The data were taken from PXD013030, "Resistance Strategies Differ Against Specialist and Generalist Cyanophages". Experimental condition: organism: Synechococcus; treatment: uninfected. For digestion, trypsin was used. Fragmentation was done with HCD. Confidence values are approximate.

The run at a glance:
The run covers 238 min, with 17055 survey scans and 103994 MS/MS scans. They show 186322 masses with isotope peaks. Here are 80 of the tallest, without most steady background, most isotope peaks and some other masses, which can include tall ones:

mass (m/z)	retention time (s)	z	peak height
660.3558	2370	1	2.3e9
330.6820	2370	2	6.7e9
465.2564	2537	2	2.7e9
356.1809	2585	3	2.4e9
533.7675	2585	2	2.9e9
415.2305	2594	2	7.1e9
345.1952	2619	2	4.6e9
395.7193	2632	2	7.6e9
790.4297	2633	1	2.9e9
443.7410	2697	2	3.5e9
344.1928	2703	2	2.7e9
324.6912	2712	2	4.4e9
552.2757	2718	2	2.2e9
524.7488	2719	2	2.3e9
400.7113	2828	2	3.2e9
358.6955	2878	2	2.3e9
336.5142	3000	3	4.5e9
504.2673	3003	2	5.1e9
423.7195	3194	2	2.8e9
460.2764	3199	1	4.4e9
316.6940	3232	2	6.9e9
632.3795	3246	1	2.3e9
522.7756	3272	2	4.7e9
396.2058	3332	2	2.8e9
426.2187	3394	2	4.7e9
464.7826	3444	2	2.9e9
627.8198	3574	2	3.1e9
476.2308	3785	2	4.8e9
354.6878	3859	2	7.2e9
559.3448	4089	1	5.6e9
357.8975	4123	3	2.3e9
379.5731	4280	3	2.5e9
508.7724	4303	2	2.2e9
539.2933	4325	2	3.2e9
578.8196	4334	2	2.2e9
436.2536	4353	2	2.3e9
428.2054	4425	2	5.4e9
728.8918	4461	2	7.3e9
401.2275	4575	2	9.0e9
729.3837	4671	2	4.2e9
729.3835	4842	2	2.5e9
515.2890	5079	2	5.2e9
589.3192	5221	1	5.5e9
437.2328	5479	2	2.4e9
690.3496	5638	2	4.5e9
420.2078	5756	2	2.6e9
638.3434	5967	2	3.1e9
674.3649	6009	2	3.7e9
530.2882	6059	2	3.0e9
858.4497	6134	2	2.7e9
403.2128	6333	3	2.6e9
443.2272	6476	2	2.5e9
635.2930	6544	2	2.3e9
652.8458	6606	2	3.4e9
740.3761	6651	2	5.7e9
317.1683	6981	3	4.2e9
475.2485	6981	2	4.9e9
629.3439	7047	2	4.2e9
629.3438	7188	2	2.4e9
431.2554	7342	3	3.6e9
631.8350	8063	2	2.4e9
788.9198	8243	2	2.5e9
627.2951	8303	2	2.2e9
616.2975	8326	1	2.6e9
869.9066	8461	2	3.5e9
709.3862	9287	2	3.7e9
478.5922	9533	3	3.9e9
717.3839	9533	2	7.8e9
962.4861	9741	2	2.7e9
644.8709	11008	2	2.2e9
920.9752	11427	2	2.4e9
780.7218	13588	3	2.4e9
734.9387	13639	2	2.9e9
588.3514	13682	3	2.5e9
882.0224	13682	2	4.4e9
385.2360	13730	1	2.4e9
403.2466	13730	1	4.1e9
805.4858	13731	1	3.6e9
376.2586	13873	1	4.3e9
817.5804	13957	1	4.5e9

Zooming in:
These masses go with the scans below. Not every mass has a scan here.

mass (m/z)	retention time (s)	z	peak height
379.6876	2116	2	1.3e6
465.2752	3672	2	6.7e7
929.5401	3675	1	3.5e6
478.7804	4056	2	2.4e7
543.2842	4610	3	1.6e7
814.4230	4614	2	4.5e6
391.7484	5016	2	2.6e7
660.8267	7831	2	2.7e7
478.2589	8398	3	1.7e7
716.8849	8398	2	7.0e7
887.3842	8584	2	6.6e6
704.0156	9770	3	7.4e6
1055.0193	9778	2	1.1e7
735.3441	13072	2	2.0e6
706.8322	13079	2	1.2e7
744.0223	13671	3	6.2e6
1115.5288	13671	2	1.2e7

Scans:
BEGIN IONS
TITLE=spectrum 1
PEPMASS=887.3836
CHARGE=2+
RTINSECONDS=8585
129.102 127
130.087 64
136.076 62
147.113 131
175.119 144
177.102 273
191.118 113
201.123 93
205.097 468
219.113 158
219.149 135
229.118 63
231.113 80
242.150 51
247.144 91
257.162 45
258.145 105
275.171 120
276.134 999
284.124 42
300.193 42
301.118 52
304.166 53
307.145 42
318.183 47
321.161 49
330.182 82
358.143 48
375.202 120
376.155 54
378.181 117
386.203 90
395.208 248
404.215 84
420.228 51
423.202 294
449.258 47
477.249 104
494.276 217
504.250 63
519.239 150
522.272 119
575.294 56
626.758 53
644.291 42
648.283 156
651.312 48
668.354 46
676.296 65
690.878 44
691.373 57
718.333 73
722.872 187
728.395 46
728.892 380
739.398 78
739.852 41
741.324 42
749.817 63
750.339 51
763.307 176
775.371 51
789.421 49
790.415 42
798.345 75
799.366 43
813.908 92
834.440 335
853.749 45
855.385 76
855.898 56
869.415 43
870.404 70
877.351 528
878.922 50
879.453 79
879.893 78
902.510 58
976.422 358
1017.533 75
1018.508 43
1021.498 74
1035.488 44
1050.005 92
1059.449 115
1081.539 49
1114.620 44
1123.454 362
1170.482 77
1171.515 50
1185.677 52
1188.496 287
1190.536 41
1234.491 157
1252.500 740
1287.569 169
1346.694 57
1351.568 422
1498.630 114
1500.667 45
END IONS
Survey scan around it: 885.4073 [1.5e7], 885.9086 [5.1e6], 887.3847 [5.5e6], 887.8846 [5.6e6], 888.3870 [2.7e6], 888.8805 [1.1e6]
Top candidate: GFAFVEM(ox)VNDEDEQK
ID confidence: 0.99
Peaks accounted for: 276.134 [b(3)], 1252.500 [y(10)], 877.351 [y(7)], 205.097 [b(2)], 1351.568 [y(11)], 1123.454 [y(9)], 976.422 [y(8)], 423.202 [b(4)], 1188.496 [y(10)-CH4SO], 177.102 [a(2)], 395.208 [a(4)], 494.276 [a(5)], 763.307 [y(6)], 1287.569 [y(11)-CH4SO], 219.113 [int(FA)], 1234.491 [y(10)-H2O], 648.283 [y(5)], 519.239 [y(4)], 219.149 [int(FV-CO)], 147.113 [y(1)], 129.102 [y(1)-H2O], 275.171 [y(2)], 522.272 [b(5)], 1498.630 [y(12)], 191.118 [int(FA-CO)], 258.145 [y(2)-NH3], 201.123 [int(VE-CO)], 247.144 [int(FV)], 386.203 [y(3)-H2O], 404.215 [y(3)], 855.385 [prec-CH4SO 2+], 798.345 [b(7)], 676.296 [y(11) 2+], 130.087 [y(1)-NH3], 229.118 [int(VE)], 749.817 [y(12) 2+], 376.155 [int(VEM(ox))], 626.758 [y(10) 2+], 651.312 [b(6)], 358.143 [int(VEM(ox)-H2O)], 318.183 [int(AFV)], 257.162 [y(2)-H2O], 644.291 [y(11)-CH4SO 2+]

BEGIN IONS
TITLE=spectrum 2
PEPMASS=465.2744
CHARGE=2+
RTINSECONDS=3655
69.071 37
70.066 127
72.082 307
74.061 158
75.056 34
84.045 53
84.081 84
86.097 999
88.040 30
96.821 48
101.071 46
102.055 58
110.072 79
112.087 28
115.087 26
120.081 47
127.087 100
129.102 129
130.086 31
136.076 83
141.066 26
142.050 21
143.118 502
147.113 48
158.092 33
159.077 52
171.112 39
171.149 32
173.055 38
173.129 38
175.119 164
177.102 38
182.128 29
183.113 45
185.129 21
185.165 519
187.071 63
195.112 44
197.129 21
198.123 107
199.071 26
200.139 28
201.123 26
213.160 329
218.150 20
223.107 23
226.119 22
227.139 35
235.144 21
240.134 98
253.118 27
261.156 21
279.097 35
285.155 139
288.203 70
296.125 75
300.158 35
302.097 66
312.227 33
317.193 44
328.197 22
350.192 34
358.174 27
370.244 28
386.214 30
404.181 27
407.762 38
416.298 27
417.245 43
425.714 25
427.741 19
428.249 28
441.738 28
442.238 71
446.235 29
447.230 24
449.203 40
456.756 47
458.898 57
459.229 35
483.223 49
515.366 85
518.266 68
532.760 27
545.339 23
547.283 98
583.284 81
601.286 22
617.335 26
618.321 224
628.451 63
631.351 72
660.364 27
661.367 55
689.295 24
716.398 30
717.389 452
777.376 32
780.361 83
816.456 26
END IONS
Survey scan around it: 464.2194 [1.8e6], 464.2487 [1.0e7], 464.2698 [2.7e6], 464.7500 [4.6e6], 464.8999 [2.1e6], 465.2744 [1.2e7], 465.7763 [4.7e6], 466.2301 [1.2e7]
Top candidate: IVVATQ(deam)AAR
ID confidence: 0.99
Peaks accounted for: 86.097 [imm(L/I)], 185.165 [a(2)], 143.118 [int(VA-CO)], 717.389 [y(7)], 213.160 [b(2)], 72.082 [imm(V)], 618.321 [y(6)], 175.119 [y(1)], 74.061 [imm(T)], 547.283 [y(5)], 456.756 [prec-NH3 2+], 317.193 [y(3)], 171.112 [int(VA)], 350.192 [y(7)-H2O 2+], 158.092 [y(1)-NH3], 312.227 [b(3)], 446.235 [y(4)], 112.087 [imm(R-NH3)], 816.456 [y(8)]

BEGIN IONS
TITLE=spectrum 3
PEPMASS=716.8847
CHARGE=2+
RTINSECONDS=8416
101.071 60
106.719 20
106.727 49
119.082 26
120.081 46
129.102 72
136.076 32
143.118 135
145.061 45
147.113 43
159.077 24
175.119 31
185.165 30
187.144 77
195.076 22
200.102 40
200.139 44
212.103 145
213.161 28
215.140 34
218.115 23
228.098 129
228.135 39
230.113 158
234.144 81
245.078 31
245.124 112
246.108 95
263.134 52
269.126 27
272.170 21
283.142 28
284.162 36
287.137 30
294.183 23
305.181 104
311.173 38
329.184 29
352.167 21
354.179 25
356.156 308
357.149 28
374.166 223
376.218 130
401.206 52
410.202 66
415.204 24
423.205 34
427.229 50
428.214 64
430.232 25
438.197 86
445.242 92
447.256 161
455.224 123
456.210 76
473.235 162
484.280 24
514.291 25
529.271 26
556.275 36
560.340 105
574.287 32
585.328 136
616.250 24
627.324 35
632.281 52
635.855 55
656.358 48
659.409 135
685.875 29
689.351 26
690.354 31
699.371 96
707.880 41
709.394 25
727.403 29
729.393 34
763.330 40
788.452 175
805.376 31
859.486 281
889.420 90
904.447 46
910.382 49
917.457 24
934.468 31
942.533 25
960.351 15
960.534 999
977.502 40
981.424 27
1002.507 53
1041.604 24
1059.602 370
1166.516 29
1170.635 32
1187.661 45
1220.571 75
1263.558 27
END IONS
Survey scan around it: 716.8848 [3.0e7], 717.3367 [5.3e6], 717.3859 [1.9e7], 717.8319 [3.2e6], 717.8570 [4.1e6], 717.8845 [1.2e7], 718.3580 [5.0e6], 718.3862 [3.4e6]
Top candidate: SGTQVTAEVIAAASK
ID confidence: 0.99
Peaks accounted for: 960.534 [y(10)], 1059.602 [y(11)], 356.156 [b(4)-H2O], 859.486 [y(9)], 374.166 [b(4)], 788.452 [y(8)], 473.235 [b(5)], 447.256 [y(5)], 230.113 [int(TQ)], 212.103 [int(TQ-H2O)], 585.328 [y(12)-H2O 2+], 659.409 [y(7)], 376.218 [y(4)], 228.098 [b(3)-H2O], 455.224 [b(5)-H2O], 560.340 [y(6)], 305.181 [y(3)], 246.108 [b(3)], 445.242 [a(5)], 234.144 [y(2)], 456.210 [b(5)-NH3], 129.102 [y(1)-H2O], 101.071 [imm(Q)], 635.855 [y(13)-H2O 2+], 1187.661 [y(12)], 145.061 [b(2)], 200.139 [int(QV-CO)], 147.113 [y(1)], 707.880 [prec-H2O 2+], 228.135 [int(QV)], 311.173 [int(TQV-H2O)], 556.275 [b(6)-H2O], 574.287 [b(6)], 1170.635 [y(12)-NH3], 287.137 [int(GTQ)], 185.165 [int(VI-CO)], 329.184 [int(TQV)], 213.161 [int(VI)], 269.126 [int(GTQ-H2O)], 430.232 [y(5)-NH3], 159.077 [int(GT)], 218.115 [a(3)]

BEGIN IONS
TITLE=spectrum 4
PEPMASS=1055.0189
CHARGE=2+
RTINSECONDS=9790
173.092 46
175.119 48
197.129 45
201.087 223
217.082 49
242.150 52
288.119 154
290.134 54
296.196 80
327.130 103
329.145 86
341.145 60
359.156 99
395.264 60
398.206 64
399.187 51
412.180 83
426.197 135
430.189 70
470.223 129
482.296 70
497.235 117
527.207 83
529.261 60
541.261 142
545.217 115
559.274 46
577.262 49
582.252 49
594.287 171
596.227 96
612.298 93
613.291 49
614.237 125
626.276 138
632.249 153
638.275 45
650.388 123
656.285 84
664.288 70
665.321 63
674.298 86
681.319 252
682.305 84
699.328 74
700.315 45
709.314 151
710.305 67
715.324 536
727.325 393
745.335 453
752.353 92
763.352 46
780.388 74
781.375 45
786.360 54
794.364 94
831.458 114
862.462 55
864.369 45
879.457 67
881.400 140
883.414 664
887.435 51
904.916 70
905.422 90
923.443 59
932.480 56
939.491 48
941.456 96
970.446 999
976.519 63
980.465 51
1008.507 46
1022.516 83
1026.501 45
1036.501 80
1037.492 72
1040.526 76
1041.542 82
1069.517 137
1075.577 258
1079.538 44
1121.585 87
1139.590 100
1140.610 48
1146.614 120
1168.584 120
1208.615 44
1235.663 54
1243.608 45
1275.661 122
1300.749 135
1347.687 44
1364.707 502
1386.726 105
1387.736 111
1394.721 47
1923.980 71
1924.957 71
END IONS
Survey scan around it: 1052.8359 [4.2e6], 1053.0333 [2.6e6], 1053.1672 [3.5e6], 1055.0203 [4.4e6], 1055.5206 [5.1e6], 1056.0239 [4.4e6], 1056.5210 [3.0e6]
Top candidate: SEAAADSLPVVVSPAPDNVAEA
ID confidence: 0.99
Peaks accounted for: 970.446 [y(10)], 883.414 [y(9)], 715.324 [y(7)], 1364.707 [y(14)], 745.335 [b(8)], 727.325 [b(8)-H2O], 201.087 [y(2)-H2O], 594.287 [int(PAPDNV)], 288.119 [b(3)], 632.249 [b(7)], 626.276 [int(PDNVAE)], 1069.517 [y(11)], 426.197 [int(PDNV)], 614.237 [b(7)-H2O], 1168.584 [y(12)], 497.235 [int(PDNVA)], 545.217 [b(6)], 327.130 [int(PDN)], 1139.590 [b(12)], 359.156 [b(4)], 941.456 [b(10)], 1121.585 [b(12)-H2O], 329.145 [int(DNV)], 412.180 [b(5)-H2O], 1022.516 [b(11)-H2O], 527.207 [b(6)-H2O], 296.196 [int(PVV)], 1040.526 [b(11)], 430.189 [b(5)], 482.296 [int(PVVVS)], 341.145 [b(4)-H2O], 395.264 [int(PVVV)], 923.443 [b(10)-H2O], 786.360 [y(8)], 290.134 [y(3)], 217.082 [b(2)], 1394.721 [b(15)], 197.129 [int(PV)], 1347.687 [y(14)-NH3], 1208.615 [b(13)-H2O]

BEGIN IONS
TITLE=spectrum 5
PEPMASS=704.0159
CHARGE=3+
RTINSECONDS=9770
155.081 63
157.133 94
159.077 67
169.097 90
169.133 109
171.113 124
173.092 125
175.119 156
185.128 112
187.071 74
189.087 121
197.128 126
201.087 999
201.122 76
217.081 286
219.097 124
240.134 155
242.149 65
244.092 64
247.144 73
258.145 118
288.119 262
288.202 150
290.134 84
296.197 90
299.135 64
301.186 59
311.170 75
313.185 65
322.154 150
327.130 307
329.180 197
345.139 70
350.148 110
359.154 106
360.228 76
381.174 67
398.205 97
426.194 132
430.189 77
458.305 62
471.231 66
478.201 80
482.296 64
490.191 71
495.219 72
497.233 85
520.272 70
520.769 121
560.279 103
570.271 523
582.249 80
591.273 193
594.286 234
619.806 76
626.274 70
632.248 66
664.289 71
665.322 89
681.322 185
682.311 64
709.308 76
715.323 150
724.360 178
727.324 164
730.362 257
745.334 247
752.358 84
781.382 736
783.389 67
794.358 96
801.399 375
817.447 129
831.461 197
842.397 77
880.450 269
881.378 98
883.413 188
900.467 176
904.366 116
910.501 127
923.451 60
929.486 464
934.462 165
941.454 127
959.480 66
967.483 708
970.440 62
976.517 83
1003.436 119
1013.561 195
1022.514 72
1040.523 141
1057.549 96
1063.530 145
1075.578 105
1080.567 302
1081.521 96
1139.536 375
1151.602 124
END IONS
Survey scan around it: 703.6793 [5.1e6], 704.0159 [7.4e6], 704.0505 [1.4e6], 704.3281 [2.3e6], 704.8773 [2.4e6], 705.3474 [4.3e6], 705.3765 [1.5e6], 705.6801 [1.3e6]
Top candidate: SEAAADSLPVVVSPAPDNVAEA with an M+1 precursor
ID confidence: 0.99
Peaks accounted for: 201.087 [y(2)-H2O], 327.130 [int(PDN)], 217.081 [b(2)], 288.119 [b(3)], 745.334 [b(8)], 594.286 [int(PAPDNV)], 883.413 [y(9)], 727.324 [b(8)-H2O], 715.323 [y(7)], 1040.523 [b(11)], 426.194 [int(PDNV)], 941.454 [b(10)], 219.097 [y(2)], 189.087 [a(2)], 359.154 [b(4)], 296.197 [int(PVV)], 497.233 [int(PDNVA)], 290.134 [y(3)], 430.189 [b(5)], 1022.514 [b(11)-H2O], 495.219 [int(PAPDN)], 626.274 [int(PDNVAE)], 345.139 [int(AADS)], 381.174 [int(PAPD)], 632.248 [b(7)], 482.296 [int(PVVVS)], 970.440 [y(10)], 923.451 [b(10)-H2O]

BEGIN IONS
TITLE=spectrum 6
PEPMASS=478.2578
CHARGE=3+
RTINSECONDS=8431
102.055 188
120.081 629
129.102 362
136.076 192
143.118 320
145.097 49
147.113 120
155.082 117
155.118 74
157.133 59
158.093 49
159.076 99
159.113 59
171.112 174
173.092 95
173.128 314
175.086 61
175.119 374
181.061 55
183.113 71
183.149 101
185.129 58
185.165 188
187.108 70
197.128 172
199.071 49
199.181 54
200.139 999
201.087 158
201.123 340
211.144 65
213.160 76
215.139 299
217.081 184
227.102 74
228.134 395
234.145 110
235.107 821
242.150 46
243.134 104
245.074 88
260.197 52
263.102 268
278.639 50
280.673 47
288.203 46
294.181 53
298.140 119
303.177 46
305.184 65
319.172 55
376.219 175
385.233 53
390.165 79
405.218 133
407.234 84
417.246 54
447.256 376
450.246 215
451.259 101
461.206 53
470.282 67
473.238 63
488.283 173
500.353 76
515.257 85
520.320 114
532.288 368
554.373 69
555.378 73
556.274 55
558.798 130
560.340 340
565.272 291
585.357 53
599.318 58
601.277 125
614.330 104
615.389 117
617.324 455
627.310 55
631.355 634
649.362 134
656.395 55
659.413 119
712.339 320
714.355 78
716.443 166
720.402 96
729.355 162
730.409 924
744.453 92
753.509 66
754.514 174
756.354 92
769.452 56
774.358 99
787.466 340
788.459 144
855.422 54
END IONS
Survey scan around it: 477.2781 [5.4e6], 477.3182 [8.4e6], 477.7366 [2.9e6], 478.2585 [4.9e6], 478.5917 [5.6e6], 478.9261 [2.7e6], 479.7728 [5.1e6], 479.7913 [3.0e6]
The same neutral mass as scan 3, at another charge and at about the same time. The peaks in common include scan 3's y(1), y(2), y(3), y(4), y(5), y(6), y(7) and y(8).
Top candidate: SGTQVTAEVIAAASK
ID confidence: 0.90
Peaks accounted for: 447.256 [y(5)], 129.102 [y(1)-H2O], 560.340 [y(6)], 102.055 [imm(E)], 376.219 [y(4)], 788.459 [y(8)], 147.113 [y(1)], 659.413 [y(7)], 234.145 [y(2)], 774.358 [b(8)], 756.354 [b(8)-H2O], 305.184 [y(3)], 473.238 [b(5)], 556.274 [b(6)-H2O], 627.310 [b(7)-H2O], 855.422 [b(9)-H2O], 280.673 [y(6) 2+]

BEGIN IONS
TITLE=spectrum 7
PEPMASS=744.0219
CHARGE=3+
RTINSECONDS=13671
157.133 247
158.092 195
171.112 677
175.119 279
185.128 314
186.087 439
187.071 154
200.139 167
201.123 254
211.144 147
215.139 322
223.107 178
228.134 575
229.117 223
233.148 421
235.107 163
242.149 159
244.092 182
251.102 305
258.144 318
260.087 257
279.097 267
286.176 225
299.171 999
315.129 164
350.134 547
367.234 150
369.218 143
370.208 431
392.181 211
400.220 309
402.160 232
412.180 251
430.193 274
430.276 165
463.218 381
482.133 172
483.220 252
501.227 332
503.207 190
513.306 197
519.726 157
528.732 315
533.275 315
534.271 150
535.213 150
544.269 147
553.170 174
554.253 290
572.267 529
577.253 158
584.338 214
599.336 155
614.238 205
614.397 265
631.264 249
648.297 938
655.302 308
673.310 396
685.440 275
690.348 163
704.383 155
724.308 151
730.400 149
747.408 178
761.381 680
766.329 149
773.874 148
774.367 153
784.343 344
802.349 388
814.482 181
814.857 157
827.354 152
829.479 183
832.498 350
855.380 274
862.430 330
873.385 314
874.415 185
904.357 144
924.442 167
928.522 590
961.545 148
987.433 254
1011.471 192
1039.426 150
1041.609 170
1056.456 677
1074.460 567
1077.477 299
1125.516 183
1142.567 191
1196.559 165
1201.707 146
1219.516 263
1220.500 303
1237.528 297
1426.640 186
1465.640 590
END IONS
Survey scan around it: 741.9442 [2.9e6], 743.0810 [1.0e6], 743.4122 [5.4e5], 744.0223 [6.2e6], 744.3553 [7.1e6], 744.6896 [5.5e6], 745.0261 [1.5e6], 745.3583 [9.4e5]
Top candidate: GLSGDAATEANSYIDYAINALT
ID confidence: 0.99
Peaks accounted for: 299.171 [int(AIN)], 171.112 [b(2)], 1056.456 [b(12)-H2O], 1465.640 [b(15)], 1074.460 [b(12)], 350.134 [int(DYA)], 572.267 [b(7)], 370.208 [int(AINA)], 233.148 [y(2)], 673.310 [b(8)], 802.349 [b(9)], 463.218 [int(IDYA)], 784.343 [b(9)-H2O], 501.227 [b(6)], 862.430 [y(8)-H2O], 215.139 [y(2)-H2O], 258.144 [b(3)], 873.385 [b(10)], 400.220 [y(4)-H2O], 655.302 [b(8)-H2O], 1220.500 [b(13)-NH3], 1237.528 [b(13)], 554.253 [b(7)-H2O], 855.380 [b(10)-H2O], 430.193 [b(5)], 1219.516 [b(13)-H2O], 260.087 [int(SGD)], 987.433 [b(11)], 483.220 [b(6)-H2O], 412.180 [b(5)-H2O], 402.160 [int(EANS)], 286.176 [y(3)-H2O], 584.338 [y(6)-H2O], 392.181 [int(YID)], 513.306 [y(5)-H2O], 244.092 [int(GDA)], 747.408 [y(7)-H2O], 315.129 [int(EAN)], 544.269 [a(7)]

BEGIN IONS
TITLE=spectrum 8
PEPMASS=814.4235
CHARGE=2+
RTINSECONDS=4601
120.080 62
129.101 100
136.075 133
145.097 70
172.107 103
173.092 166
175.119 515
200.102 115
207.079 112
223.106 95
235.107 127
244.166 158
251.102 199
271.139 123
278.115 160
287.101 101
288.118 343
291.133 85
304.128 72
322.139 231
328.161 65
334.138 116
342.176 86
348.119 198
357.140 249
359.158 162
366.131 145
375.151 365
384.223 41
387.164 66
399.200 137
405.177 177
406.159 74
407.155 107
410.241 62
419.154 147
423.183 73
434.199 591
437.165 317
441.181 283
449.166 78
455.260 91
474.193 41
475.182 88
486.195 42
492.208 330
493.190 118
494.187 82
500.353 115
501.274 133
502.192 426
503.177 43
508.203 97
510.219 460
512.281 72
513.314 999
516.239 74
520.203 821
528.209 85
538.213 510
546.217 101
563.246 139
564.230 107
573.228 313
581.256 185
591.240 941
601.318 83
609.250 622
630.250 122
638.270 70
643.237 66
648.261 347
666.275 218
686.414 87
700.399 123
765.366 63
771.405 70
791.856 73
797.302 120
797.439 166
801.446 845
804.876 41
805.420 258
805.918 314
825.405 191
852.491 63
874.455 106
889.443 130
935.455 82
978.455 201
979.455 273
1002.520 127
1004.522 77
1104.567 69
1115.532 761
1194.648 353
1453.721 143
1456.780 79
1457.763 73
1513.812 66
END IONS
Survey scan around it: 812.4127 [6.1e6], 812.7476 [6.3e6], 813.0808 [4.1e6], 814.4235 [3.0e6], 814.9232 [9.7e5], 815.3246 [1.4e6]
Top candidate: LRKDPLEQVDSGDR
ID confidence: 0.90
Peaks accounted for: 513.314 [b(4)], 1115.532 [y(10)], 434.199 [y(4)], 175.119 [y(1)], 1194.648 [b(10)], 805.918 [prec-H2O 2+ M+1], 805.420 [prec-H2O 2+], 359.158 [int(VDSG)], 1453.721 [b(13)], 852.491 [b(7)]

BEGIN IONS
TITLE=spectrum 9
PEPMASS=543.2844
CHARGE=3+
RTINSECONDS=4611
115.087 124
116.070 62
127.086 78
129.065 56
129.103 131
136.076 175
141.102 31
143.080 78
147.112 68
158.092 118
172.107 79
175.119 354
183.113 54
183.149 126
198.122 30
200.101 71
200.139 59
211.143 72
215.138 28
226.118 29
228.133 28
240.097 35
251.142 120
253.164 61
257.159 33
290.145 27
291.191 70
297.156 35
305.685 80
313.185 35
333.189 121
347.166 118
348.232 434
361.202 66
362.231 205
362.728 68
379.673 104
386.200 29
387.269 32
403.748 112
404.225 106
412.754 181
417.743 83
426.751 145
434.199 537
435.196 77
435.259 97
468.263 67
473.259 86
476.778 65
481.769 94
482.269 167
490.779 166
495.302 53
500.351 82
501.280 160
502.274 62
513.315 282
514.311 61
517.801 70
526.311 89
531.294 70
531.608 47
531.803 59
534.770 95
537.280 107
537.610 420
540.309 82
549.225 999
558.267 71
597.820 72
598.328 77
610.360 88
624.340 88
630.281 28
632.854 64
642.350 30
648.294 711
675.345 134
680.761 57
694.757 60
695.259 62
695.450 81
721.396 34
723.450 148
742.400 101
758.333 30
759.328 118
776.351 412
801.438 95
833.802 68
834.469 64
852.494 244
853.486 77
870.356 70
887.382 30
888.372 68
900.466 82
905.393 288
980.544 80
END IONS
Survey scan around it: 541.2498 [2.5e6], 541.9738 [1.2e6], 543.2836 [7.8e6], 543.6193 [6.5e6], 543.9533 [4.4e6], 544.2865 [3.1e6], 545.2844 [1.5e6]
Same neutral mass as scan 8, at another charge and at about the same time. Recurring here: scan 8's b(4), b(7), y(1) and y(4).
Top candidate: LRKDPLEQVDSGDR
ID confidence: 0.99
Peaks accounted for: 549.225 [y(5)], 648.294 [y(6)], 434.199 [y(4)], 537.610 [prec-NH3 3+], 776.351 [y(7)], 175.119 [y(1)], 905.393 [y(8)], 513.315 [b(4)], 852.494 [b(7)], 362.231 [b(6) 2+], 482.269 [b(8)-NH3 2+], 490.779 [b(8) 2+], 723.450 [b(6)], 426.751 [b(7) 2+], 183.149 [int(PL-CO)], 759.328 [y(7)-NH3], 347.166 [y(3)], 158.092 [y(1)-NH3], 537.280 [prec-H2O 3+], 379.673 [y(7)-H2O 2+], 481.769 [b(8)-H2O 2+], 610.360 [b(5)], 417.743 [b(7)-H2O 2+], 540.309 [b(9) 2+], 695.450 [a(6)], 980.544 [b(8)], 305.685 [b(5) 2+], 127.086 [b(2)-NH3 2+], 597.820 [b(10) 2+], 211.143 [int(PL)], 558.267 [y(10) 2+], 888.372 [y(8)-NH3], 834.469 [b(7)-H2O], 253.164 [b(2)-NH3], 531.803 [b(9)-NH3 2+], 200.139 [int(QV-CO)], 495.302 [b(4)-H2O], 257.159 [b(4) 2+], 887.382 [y(8)-H2O], 758.333 [y(7)-H2O], 228.133 [int(QV)], 630.281 [y(6)-H2O], 290.145 [y(2)]

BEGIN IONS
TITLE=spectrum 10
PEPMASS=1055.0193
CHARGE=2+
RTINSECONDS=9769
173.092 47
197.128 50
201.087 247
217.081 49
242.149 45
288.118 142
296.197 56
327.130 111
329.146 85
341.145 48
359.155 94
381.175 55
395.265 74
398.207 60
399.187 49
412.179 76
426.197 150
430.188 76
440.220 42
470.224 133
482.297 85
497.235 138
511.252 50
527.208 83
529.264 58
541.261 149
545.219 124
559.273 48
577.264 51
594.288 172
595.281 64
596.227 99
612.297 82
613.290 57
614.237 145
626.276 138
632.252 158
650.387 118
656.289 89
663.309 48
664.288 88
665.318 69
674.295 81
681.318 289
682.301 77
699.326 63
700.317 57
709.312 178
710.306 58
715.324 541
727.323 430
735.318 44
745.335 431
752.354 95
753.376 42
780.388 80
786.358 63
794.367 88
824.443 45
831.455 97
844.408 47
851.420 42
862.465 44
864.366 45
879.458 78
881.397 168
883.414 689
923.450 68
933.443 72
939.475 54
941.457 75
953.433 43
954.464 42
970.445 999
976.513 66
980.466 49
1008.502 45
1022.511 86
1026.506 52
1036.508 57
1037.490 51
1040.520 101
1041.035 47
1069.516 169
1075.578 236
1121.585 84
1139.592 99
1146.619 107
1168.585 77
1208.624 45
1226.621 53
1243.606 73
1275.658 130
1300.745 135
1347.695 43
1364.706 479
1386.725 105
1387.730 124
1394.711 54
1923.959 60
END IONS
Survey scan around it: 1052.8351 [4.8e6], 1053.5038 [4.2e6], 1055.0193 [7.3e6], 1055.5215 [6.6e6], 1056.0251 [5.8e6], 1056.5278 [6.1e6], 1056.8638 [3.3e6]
The same precursor as scan 4 and at about the same time. The peaks in common include that scan's b(15), y(7), y(8), y(9), y(10), y(11), y(12) and y(14).
Top candidate: SEAAADSLPVVVSPAPDNVAEA
ID confidence: 0.99
Peaks accounted for: 970.445 [y(10)], 883.414 [y(9)], 715.324 [y(7)], 1364.706 [y(14)], 745.335 [b(8)], 727.323 [b(8)-H2O], 201.087 [y(2)-H2O], 594.288 [int(PAPDNV)], 1069.516 [y(11)], 632.252 [b(7)], 426.197 [int(PDNV)], 614.237 [b(7)-H2O], 288.118 [b(3)], 497.235 [int(PDNVA)], 626.276 [int(PDNVAE)], 545.219 [b(6)], 327.130 [int(PDN)], 1040.520 [b(11)], 1139.592 [b(12)], 359.155 [b(4)], 1022.511 [b(11)-H2O], 329.146 [int(DNV)], 482.297 [int(PVVVS)], 1121.585 [b(12)-H2O], 527.208 [b(6)-H2O], 1168.585 [y(12)], 430.188 [b(5)], 412.179 [b(5)-H2O], 941.457 [b(10)], 395.265 [int(PVVV)], 923.450 [b(10)-H2O], 786.358 [y(8)], 296.197 [int(PVV)], 381.175 [int(PAPD)], 1394.711 [b(15)], 1226.621 [b(13)], 197.128 [int(PV)], 217.081 [b(2)], 341.145 [b(4)-H2O]

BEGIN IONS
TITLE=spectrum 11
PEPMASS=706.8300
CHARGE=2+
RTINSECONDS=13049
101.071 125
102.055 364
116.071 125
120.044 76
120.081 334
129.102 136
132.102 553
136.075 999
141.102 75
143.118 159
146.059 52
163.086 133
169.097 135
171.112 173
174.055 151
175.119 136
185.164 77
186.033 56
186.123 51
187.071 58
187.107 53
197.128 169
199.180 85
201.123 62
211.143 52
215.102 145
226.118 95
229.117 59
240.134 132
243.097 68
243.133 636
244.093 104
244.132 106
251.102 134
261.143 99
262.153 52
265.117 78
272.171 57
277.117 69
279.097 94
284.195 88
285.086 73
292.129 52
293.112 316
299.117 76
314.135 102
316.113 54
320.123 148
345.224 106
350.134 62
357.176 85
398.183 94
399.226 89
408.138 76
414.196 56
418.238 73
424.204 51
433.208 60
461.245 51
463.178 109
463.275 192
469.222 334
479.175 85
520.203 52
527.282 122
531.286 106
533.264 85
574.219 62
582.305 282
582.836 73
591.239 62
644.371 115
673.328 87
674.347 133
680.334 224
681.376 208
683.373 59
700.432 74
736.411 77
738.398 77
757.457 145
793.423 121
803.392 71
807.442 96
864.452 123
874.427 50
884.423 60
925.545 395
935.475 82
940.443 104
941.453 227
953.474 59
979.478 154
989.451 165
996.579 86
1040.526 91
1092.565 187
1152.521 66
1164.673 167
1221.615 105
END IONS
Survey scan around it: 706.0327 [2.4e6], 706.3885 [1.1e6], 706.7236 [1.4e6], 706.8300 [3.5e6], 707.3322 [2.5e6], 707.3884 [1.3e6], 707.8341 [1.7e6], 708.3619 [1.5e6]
Top candidate: GLIDQFEADYEL
ID confidence: 0.99
Peaks accounted for: 136.075 [imm(Y)], 243.133 [y(2)-H2O], 132.102 [y(1)], 102.055 [imm(E)], 120.081 [imm(F)], 171.112 [b(2)], 989.451 [b(9)], 143.118 [a(2)], 674.347 [b(6)], 101.071 [imm(Q)], 527.282 [b(5)], 463.178 [int(FEAD)], 261.143 [y(2)], 399.226 [b(4)], 284.195 [b(3)], 357.176 [int(IDQ)], 479.175 [int(EADY)], 408.138 [int(DYE)], 803.392 [b(7)], 1152.521 [b(10)], 350.134 [int(ADY)], 316.113 [int(EAD)], 520.203 [int(DQFE)], 424.204 [y(3)], 874.427 [b(8)]

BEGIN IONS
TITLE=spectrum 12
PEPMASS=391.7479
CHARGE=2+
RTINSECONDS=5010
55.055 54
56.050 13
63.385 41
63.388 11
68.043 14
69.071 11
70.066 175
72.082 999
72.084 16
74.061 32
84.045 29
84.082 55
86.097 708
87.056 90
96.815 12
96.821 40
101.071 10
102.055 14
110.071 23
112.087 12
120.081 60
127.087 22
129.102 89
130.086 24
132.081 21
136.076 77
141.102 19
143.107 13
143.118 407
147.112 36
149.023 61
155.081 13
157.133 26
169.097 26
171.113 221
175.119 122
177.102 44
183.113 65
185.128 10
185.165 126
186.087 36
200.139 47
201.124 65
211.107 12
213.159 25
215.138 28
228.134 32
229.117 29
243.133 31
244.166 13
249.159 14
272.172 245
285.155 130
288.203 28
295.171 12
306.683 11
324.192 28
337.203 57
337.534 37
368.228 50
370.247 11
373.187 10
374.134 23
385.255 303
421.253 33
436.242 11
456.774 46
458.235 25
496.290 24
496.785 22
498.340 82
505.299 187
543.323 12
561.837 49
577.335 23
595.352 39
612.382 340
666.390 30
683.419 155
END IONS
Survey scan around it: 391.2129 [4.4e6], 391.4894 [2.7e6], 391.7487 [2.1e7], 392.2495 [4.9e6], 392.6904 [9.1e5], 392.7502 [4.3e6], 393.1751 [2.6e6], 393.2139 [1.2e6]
Top candidate: VANLPIR
ID confidence: 0.99
Peaks accounted for: 72.082 [imm(V)], 86.097 [imm(L/I)], 143.118 [a(2)], 612.382 [y(5)], 385.255 [y(3)], 171.113 [b(2)], 70.066 [imm(P)], 683.419 [y(6)], 285.155 [b(3)], 175.119 [y(1)], 87.056 [imm(N)], 498.340 [y(4)], 368.228 [y(3)-NH3], 200.139 [int(NL-CO)], 595.352 [y(5)-NH3], 186.087 [int(AN)], 228.134 [int(NL)], 666.390 [y(6)-NH3], 288.203 [y(2)], 112.087 [imm(R-NH3)]

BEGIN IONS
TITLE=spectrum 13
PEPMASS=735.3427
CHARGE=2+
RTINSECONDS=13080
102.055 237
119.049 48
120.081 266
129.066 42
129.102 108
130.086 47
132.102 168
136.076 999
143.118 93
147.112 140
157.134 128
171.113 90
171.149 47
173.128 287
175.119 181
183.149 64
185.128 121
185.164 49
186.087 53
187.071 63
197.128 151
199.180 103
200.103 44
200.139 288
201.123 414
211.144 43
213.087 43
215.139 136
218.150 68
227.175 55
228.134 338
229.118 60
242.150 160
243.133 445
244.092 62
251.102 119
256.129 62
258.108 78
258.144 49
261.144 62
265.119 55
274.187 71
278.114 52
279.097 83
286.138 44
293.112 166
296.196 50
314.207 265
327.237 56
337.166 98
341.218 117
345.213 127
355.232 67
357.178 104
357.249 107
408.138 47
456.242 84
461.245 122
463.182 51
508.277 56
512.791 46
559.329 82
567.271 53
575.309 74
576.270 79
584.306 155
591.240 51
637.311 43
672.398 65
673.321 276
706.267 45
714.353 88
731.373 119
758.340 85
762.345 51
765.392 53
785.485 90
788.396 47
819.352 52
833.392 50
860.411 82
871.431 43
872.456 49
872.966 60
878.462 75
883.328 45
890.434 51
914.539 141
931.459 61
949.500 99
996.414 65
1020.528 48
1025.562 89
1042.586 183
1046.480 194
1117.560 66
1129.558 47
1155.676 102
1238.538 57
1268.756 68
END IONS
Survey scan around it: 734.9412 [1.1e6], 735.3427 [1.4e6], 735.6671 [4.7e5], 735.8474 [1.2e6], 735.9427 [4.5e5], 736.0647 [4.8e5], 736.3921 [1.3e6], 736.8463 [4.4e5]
Against scan 11, this peptide measures about 57.03 Da heavier. The peaks in common include that scan's y(1) and y(2). Moved by the same mass: that scan's b(2) to 228.134, b(3) to 341.218, b(4) to 456.242, b(5) to 584.306, b(6) to 731.373.
Top candidate: (cam)-GLIDQFEADYEL
ID confidence: 0.70
Other contenders: none of these, 0.30
Peaks accounted for: 136.076 [imm(Y)], 243.133 [y(2)-H2O], 228.134 [b(2)], 200.139 [a(2)], 120.081 [imm(F)], 102.055 [imm(E)], 1046.480 [b(9)], 132.102 [y(1)], 584.306 [b(5)], 731.373 [b(6)], 341.218 [b(3)], 357.178 [int(IDQ)], 714.353 [b(6)-NH3], 456.242 [b(4)], 860.411 [b(7)], 261.144 [y(2)], 931.459 [b(8)], 567.271 [b(5)-NH3], 463.182 [int(FEAD)], 408.138 [int(DYE)]

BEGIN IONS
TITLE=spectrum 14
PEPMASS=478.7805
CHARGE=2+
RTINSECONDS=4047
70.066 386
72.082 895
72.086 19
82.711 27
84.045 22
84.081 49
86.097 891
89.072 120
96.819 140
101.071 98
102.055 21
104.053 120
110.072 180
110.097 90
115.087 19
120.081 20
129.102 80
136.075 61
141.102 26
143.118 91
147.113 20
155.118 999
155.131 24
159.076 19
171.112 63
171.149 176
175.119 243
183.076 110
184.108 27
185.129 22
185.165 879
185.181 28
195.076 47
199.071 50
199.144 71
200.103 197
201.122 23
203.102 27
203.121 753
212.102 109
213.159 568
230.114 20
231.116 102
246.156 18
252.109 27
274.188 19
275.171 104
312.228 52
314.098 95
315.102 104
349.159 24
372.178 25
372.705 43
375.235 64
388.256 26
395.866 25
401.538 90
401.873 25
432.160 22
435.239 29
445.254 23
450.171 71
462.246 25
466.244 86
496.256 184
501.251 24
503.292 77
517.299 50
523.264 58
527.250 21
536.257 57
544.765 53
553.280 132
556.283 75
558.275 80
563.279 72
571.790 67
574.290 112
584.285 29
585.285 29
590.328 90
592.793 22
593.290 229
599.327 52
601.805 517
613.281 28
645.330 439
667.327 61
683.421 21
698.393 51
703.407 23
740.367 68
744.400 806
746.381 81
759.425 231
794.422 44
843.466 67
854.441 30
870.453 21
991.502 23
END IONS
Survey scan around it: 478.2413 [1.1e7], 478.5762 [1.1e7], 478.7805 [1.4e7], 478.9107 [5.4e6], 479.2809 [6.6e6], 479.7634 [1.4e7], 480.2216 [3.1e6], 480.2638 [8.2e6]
Compared with scan 2, the neutral mass is about 27.01 Da heavier. The peaks in common include scan 2's b(2), b(3) and y(1). Shifted by that mass: scan 2's y(5) to 574.290, y(6) to 645.330, y(7) to 744.400, y(8) to 843.466.
Top candidate: IVVAT(fo)QAAR
ID confidence: 0.90
Peaks accounted for: 72.082 [imm(V)], 86.097 [imm(L/I)], 185.165 [a(2)], 744.400 [y(7)], 213.159 [b(2)], 645.330 [y(6)], 175.119 [y(1)], 574.290 [y(5)], 101.071 [imm(Q)], 556.283 [y(5)-H2O], 843.466 [y(8)], 312.228 [b(3)], 372.705 [y(7) 2+], 445.254 [y(4)], 84.045 [imm(Q-NH3)], 246.156 [y(2)]

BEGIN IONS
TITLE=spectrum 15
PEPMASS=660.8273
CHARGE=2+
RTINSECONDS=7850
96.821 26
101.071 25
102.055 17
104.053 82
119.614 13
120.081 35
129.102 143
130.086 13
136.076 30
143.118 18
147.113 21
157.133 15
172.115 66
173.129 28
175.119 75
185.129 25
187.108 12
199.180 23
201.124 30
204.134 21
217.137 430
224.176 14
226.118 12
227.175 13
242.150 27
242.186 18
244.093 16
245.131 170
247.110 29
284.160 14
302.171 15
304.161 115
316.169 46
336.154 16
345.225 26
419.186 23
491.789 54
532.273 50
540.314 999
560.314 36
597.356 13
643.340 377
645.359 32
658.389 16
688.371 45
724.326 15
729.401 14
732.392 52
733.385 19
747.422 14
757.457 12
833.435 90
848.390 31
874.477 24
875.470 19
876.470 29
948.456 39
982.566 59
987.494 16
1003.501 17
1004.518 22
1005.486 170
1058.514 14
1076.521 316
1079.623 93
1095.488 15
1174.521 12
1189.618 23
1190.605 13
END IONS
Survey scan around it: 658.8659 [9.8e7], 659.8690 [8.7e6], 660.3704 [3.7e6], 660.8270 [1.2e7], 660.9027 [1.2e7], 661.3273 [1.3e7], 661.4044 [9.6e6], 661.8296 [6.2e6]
Top candidate: MLAGDTSILDER
ID confidence: 0.99
Peaks accounted for: 217.137 [a(2)], 1076.521 [y(10)], 245.131 [b(2)], 1005.486 [y(9)], 304.161 [y(2)], 833.435 [y(7)], 104.053 [imm(M)], 175.119 [y(1)], 732.392 [y(6)], 532.273 [y(4)], 316.169 [b(3)], 948.456 [y(8)], 645.359 [y(5)], 242.150 [int(LAG)], 419.186 [y(3)], 102.055 [imm(E)], 244.093 [int(AGD)], 302.171 [int(TSI)], 284.160 [int(TSI-H2O)], 1058.514 [y(10)-H2O]

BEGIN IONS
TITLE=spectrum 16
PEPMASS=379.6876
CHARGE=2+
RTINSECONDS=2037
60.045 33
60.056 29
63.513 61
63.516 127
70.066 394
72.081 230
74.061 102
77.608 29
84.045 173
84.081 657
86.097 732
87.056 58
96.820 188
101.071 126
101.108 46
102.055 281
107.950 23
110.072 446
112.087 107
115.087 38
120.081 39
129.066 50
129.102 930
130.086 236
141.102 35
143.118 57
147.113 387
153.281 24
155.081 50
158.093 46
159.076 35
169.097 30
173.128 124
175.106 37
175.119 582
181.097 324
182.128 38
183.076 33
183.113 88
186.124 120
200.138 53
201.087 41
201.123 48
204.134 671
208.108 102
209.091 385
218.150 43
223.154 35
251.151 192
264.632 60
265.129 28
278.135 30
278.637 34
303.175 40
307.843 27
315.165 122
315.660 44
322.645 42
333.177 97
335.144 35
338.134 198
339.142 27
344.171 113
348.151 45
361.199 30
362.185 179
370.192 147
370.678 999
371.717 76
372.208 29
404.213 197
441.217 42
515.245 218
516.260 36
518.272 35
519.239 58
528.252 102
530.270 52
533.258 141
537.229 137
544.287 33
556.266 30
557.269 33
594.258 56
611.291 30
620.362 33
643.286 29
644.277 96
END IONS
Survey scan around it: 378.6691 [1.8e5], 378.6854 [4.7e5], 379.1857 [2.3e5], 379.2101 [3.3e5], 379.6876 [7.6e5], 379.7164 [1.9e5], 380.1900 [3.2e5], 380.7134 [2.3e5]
Top candidate: QPEAEGK
ID confidence: 0.99
Peaks accounted for: 370.678 [prec-H2O 2+], 129.102 [y(1)-H2O], 204.134 [y(2)], 84.081 [imm(K-NH3)], 70.066 [imm(P)], 147.113 [y(1)], 209.091 [b(2)-NH3], 102.055 [imm(E)], 130.086 [y(1)-NH3], 515.245 [y(5)-H2O], 338.134 [b(3)-NH3], 404.213 [y(4)], 84.045 [imm(E-H2O)], 533.258 [y(5)], 537.229 [b(5)-H2O], 101.071 [a(1)], 315.165 [y(3)-H2O], 186.124 [y(2)-H2O], 208.108 [b(2)-H2O], 333.177 [y(3)], 594.258 [b(6)-H2O], 101.108 [imm(K)], 315.660 [y(6) 2+]

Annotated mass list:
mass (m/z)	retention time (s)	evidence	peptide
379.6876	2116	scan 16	QPEAEGK
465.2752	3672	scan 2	IVVATQ(deam)AAR
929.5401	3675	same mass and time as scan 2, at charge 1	IVVATQ(deam)AAR
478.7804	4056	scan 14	IVVAT(fo)QAAR
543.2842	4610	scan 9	LRKDPLEQVDSGDR
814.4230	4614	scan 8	LRKDPLEQVDSGDR
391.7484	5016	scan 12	VANLPIR
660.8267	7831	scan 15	MLAGDTSILDER
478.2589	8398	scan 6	SGTQVTAEVIAAASK
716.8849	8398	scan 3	SGTQVTAEVIAAASK
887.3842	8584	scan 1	GFAFVEM(ox)VNDEDEQK
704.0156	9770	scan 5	SEAAADSLPVVVSPAPDNVAEA with an M+1 precursor
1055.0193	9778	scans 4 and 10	SEAAADSLPVVVSPAPDNVAEA
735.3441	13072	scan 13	(cam)-GLIDQFEADYEL (uncertain)
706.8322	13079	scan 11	GLIDQFEADYEL
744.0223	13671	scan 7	GLSGDAATEANSYIDYAINALT
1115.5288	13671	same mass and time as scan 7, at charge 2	GLSGDAATEANSYIDYAINALT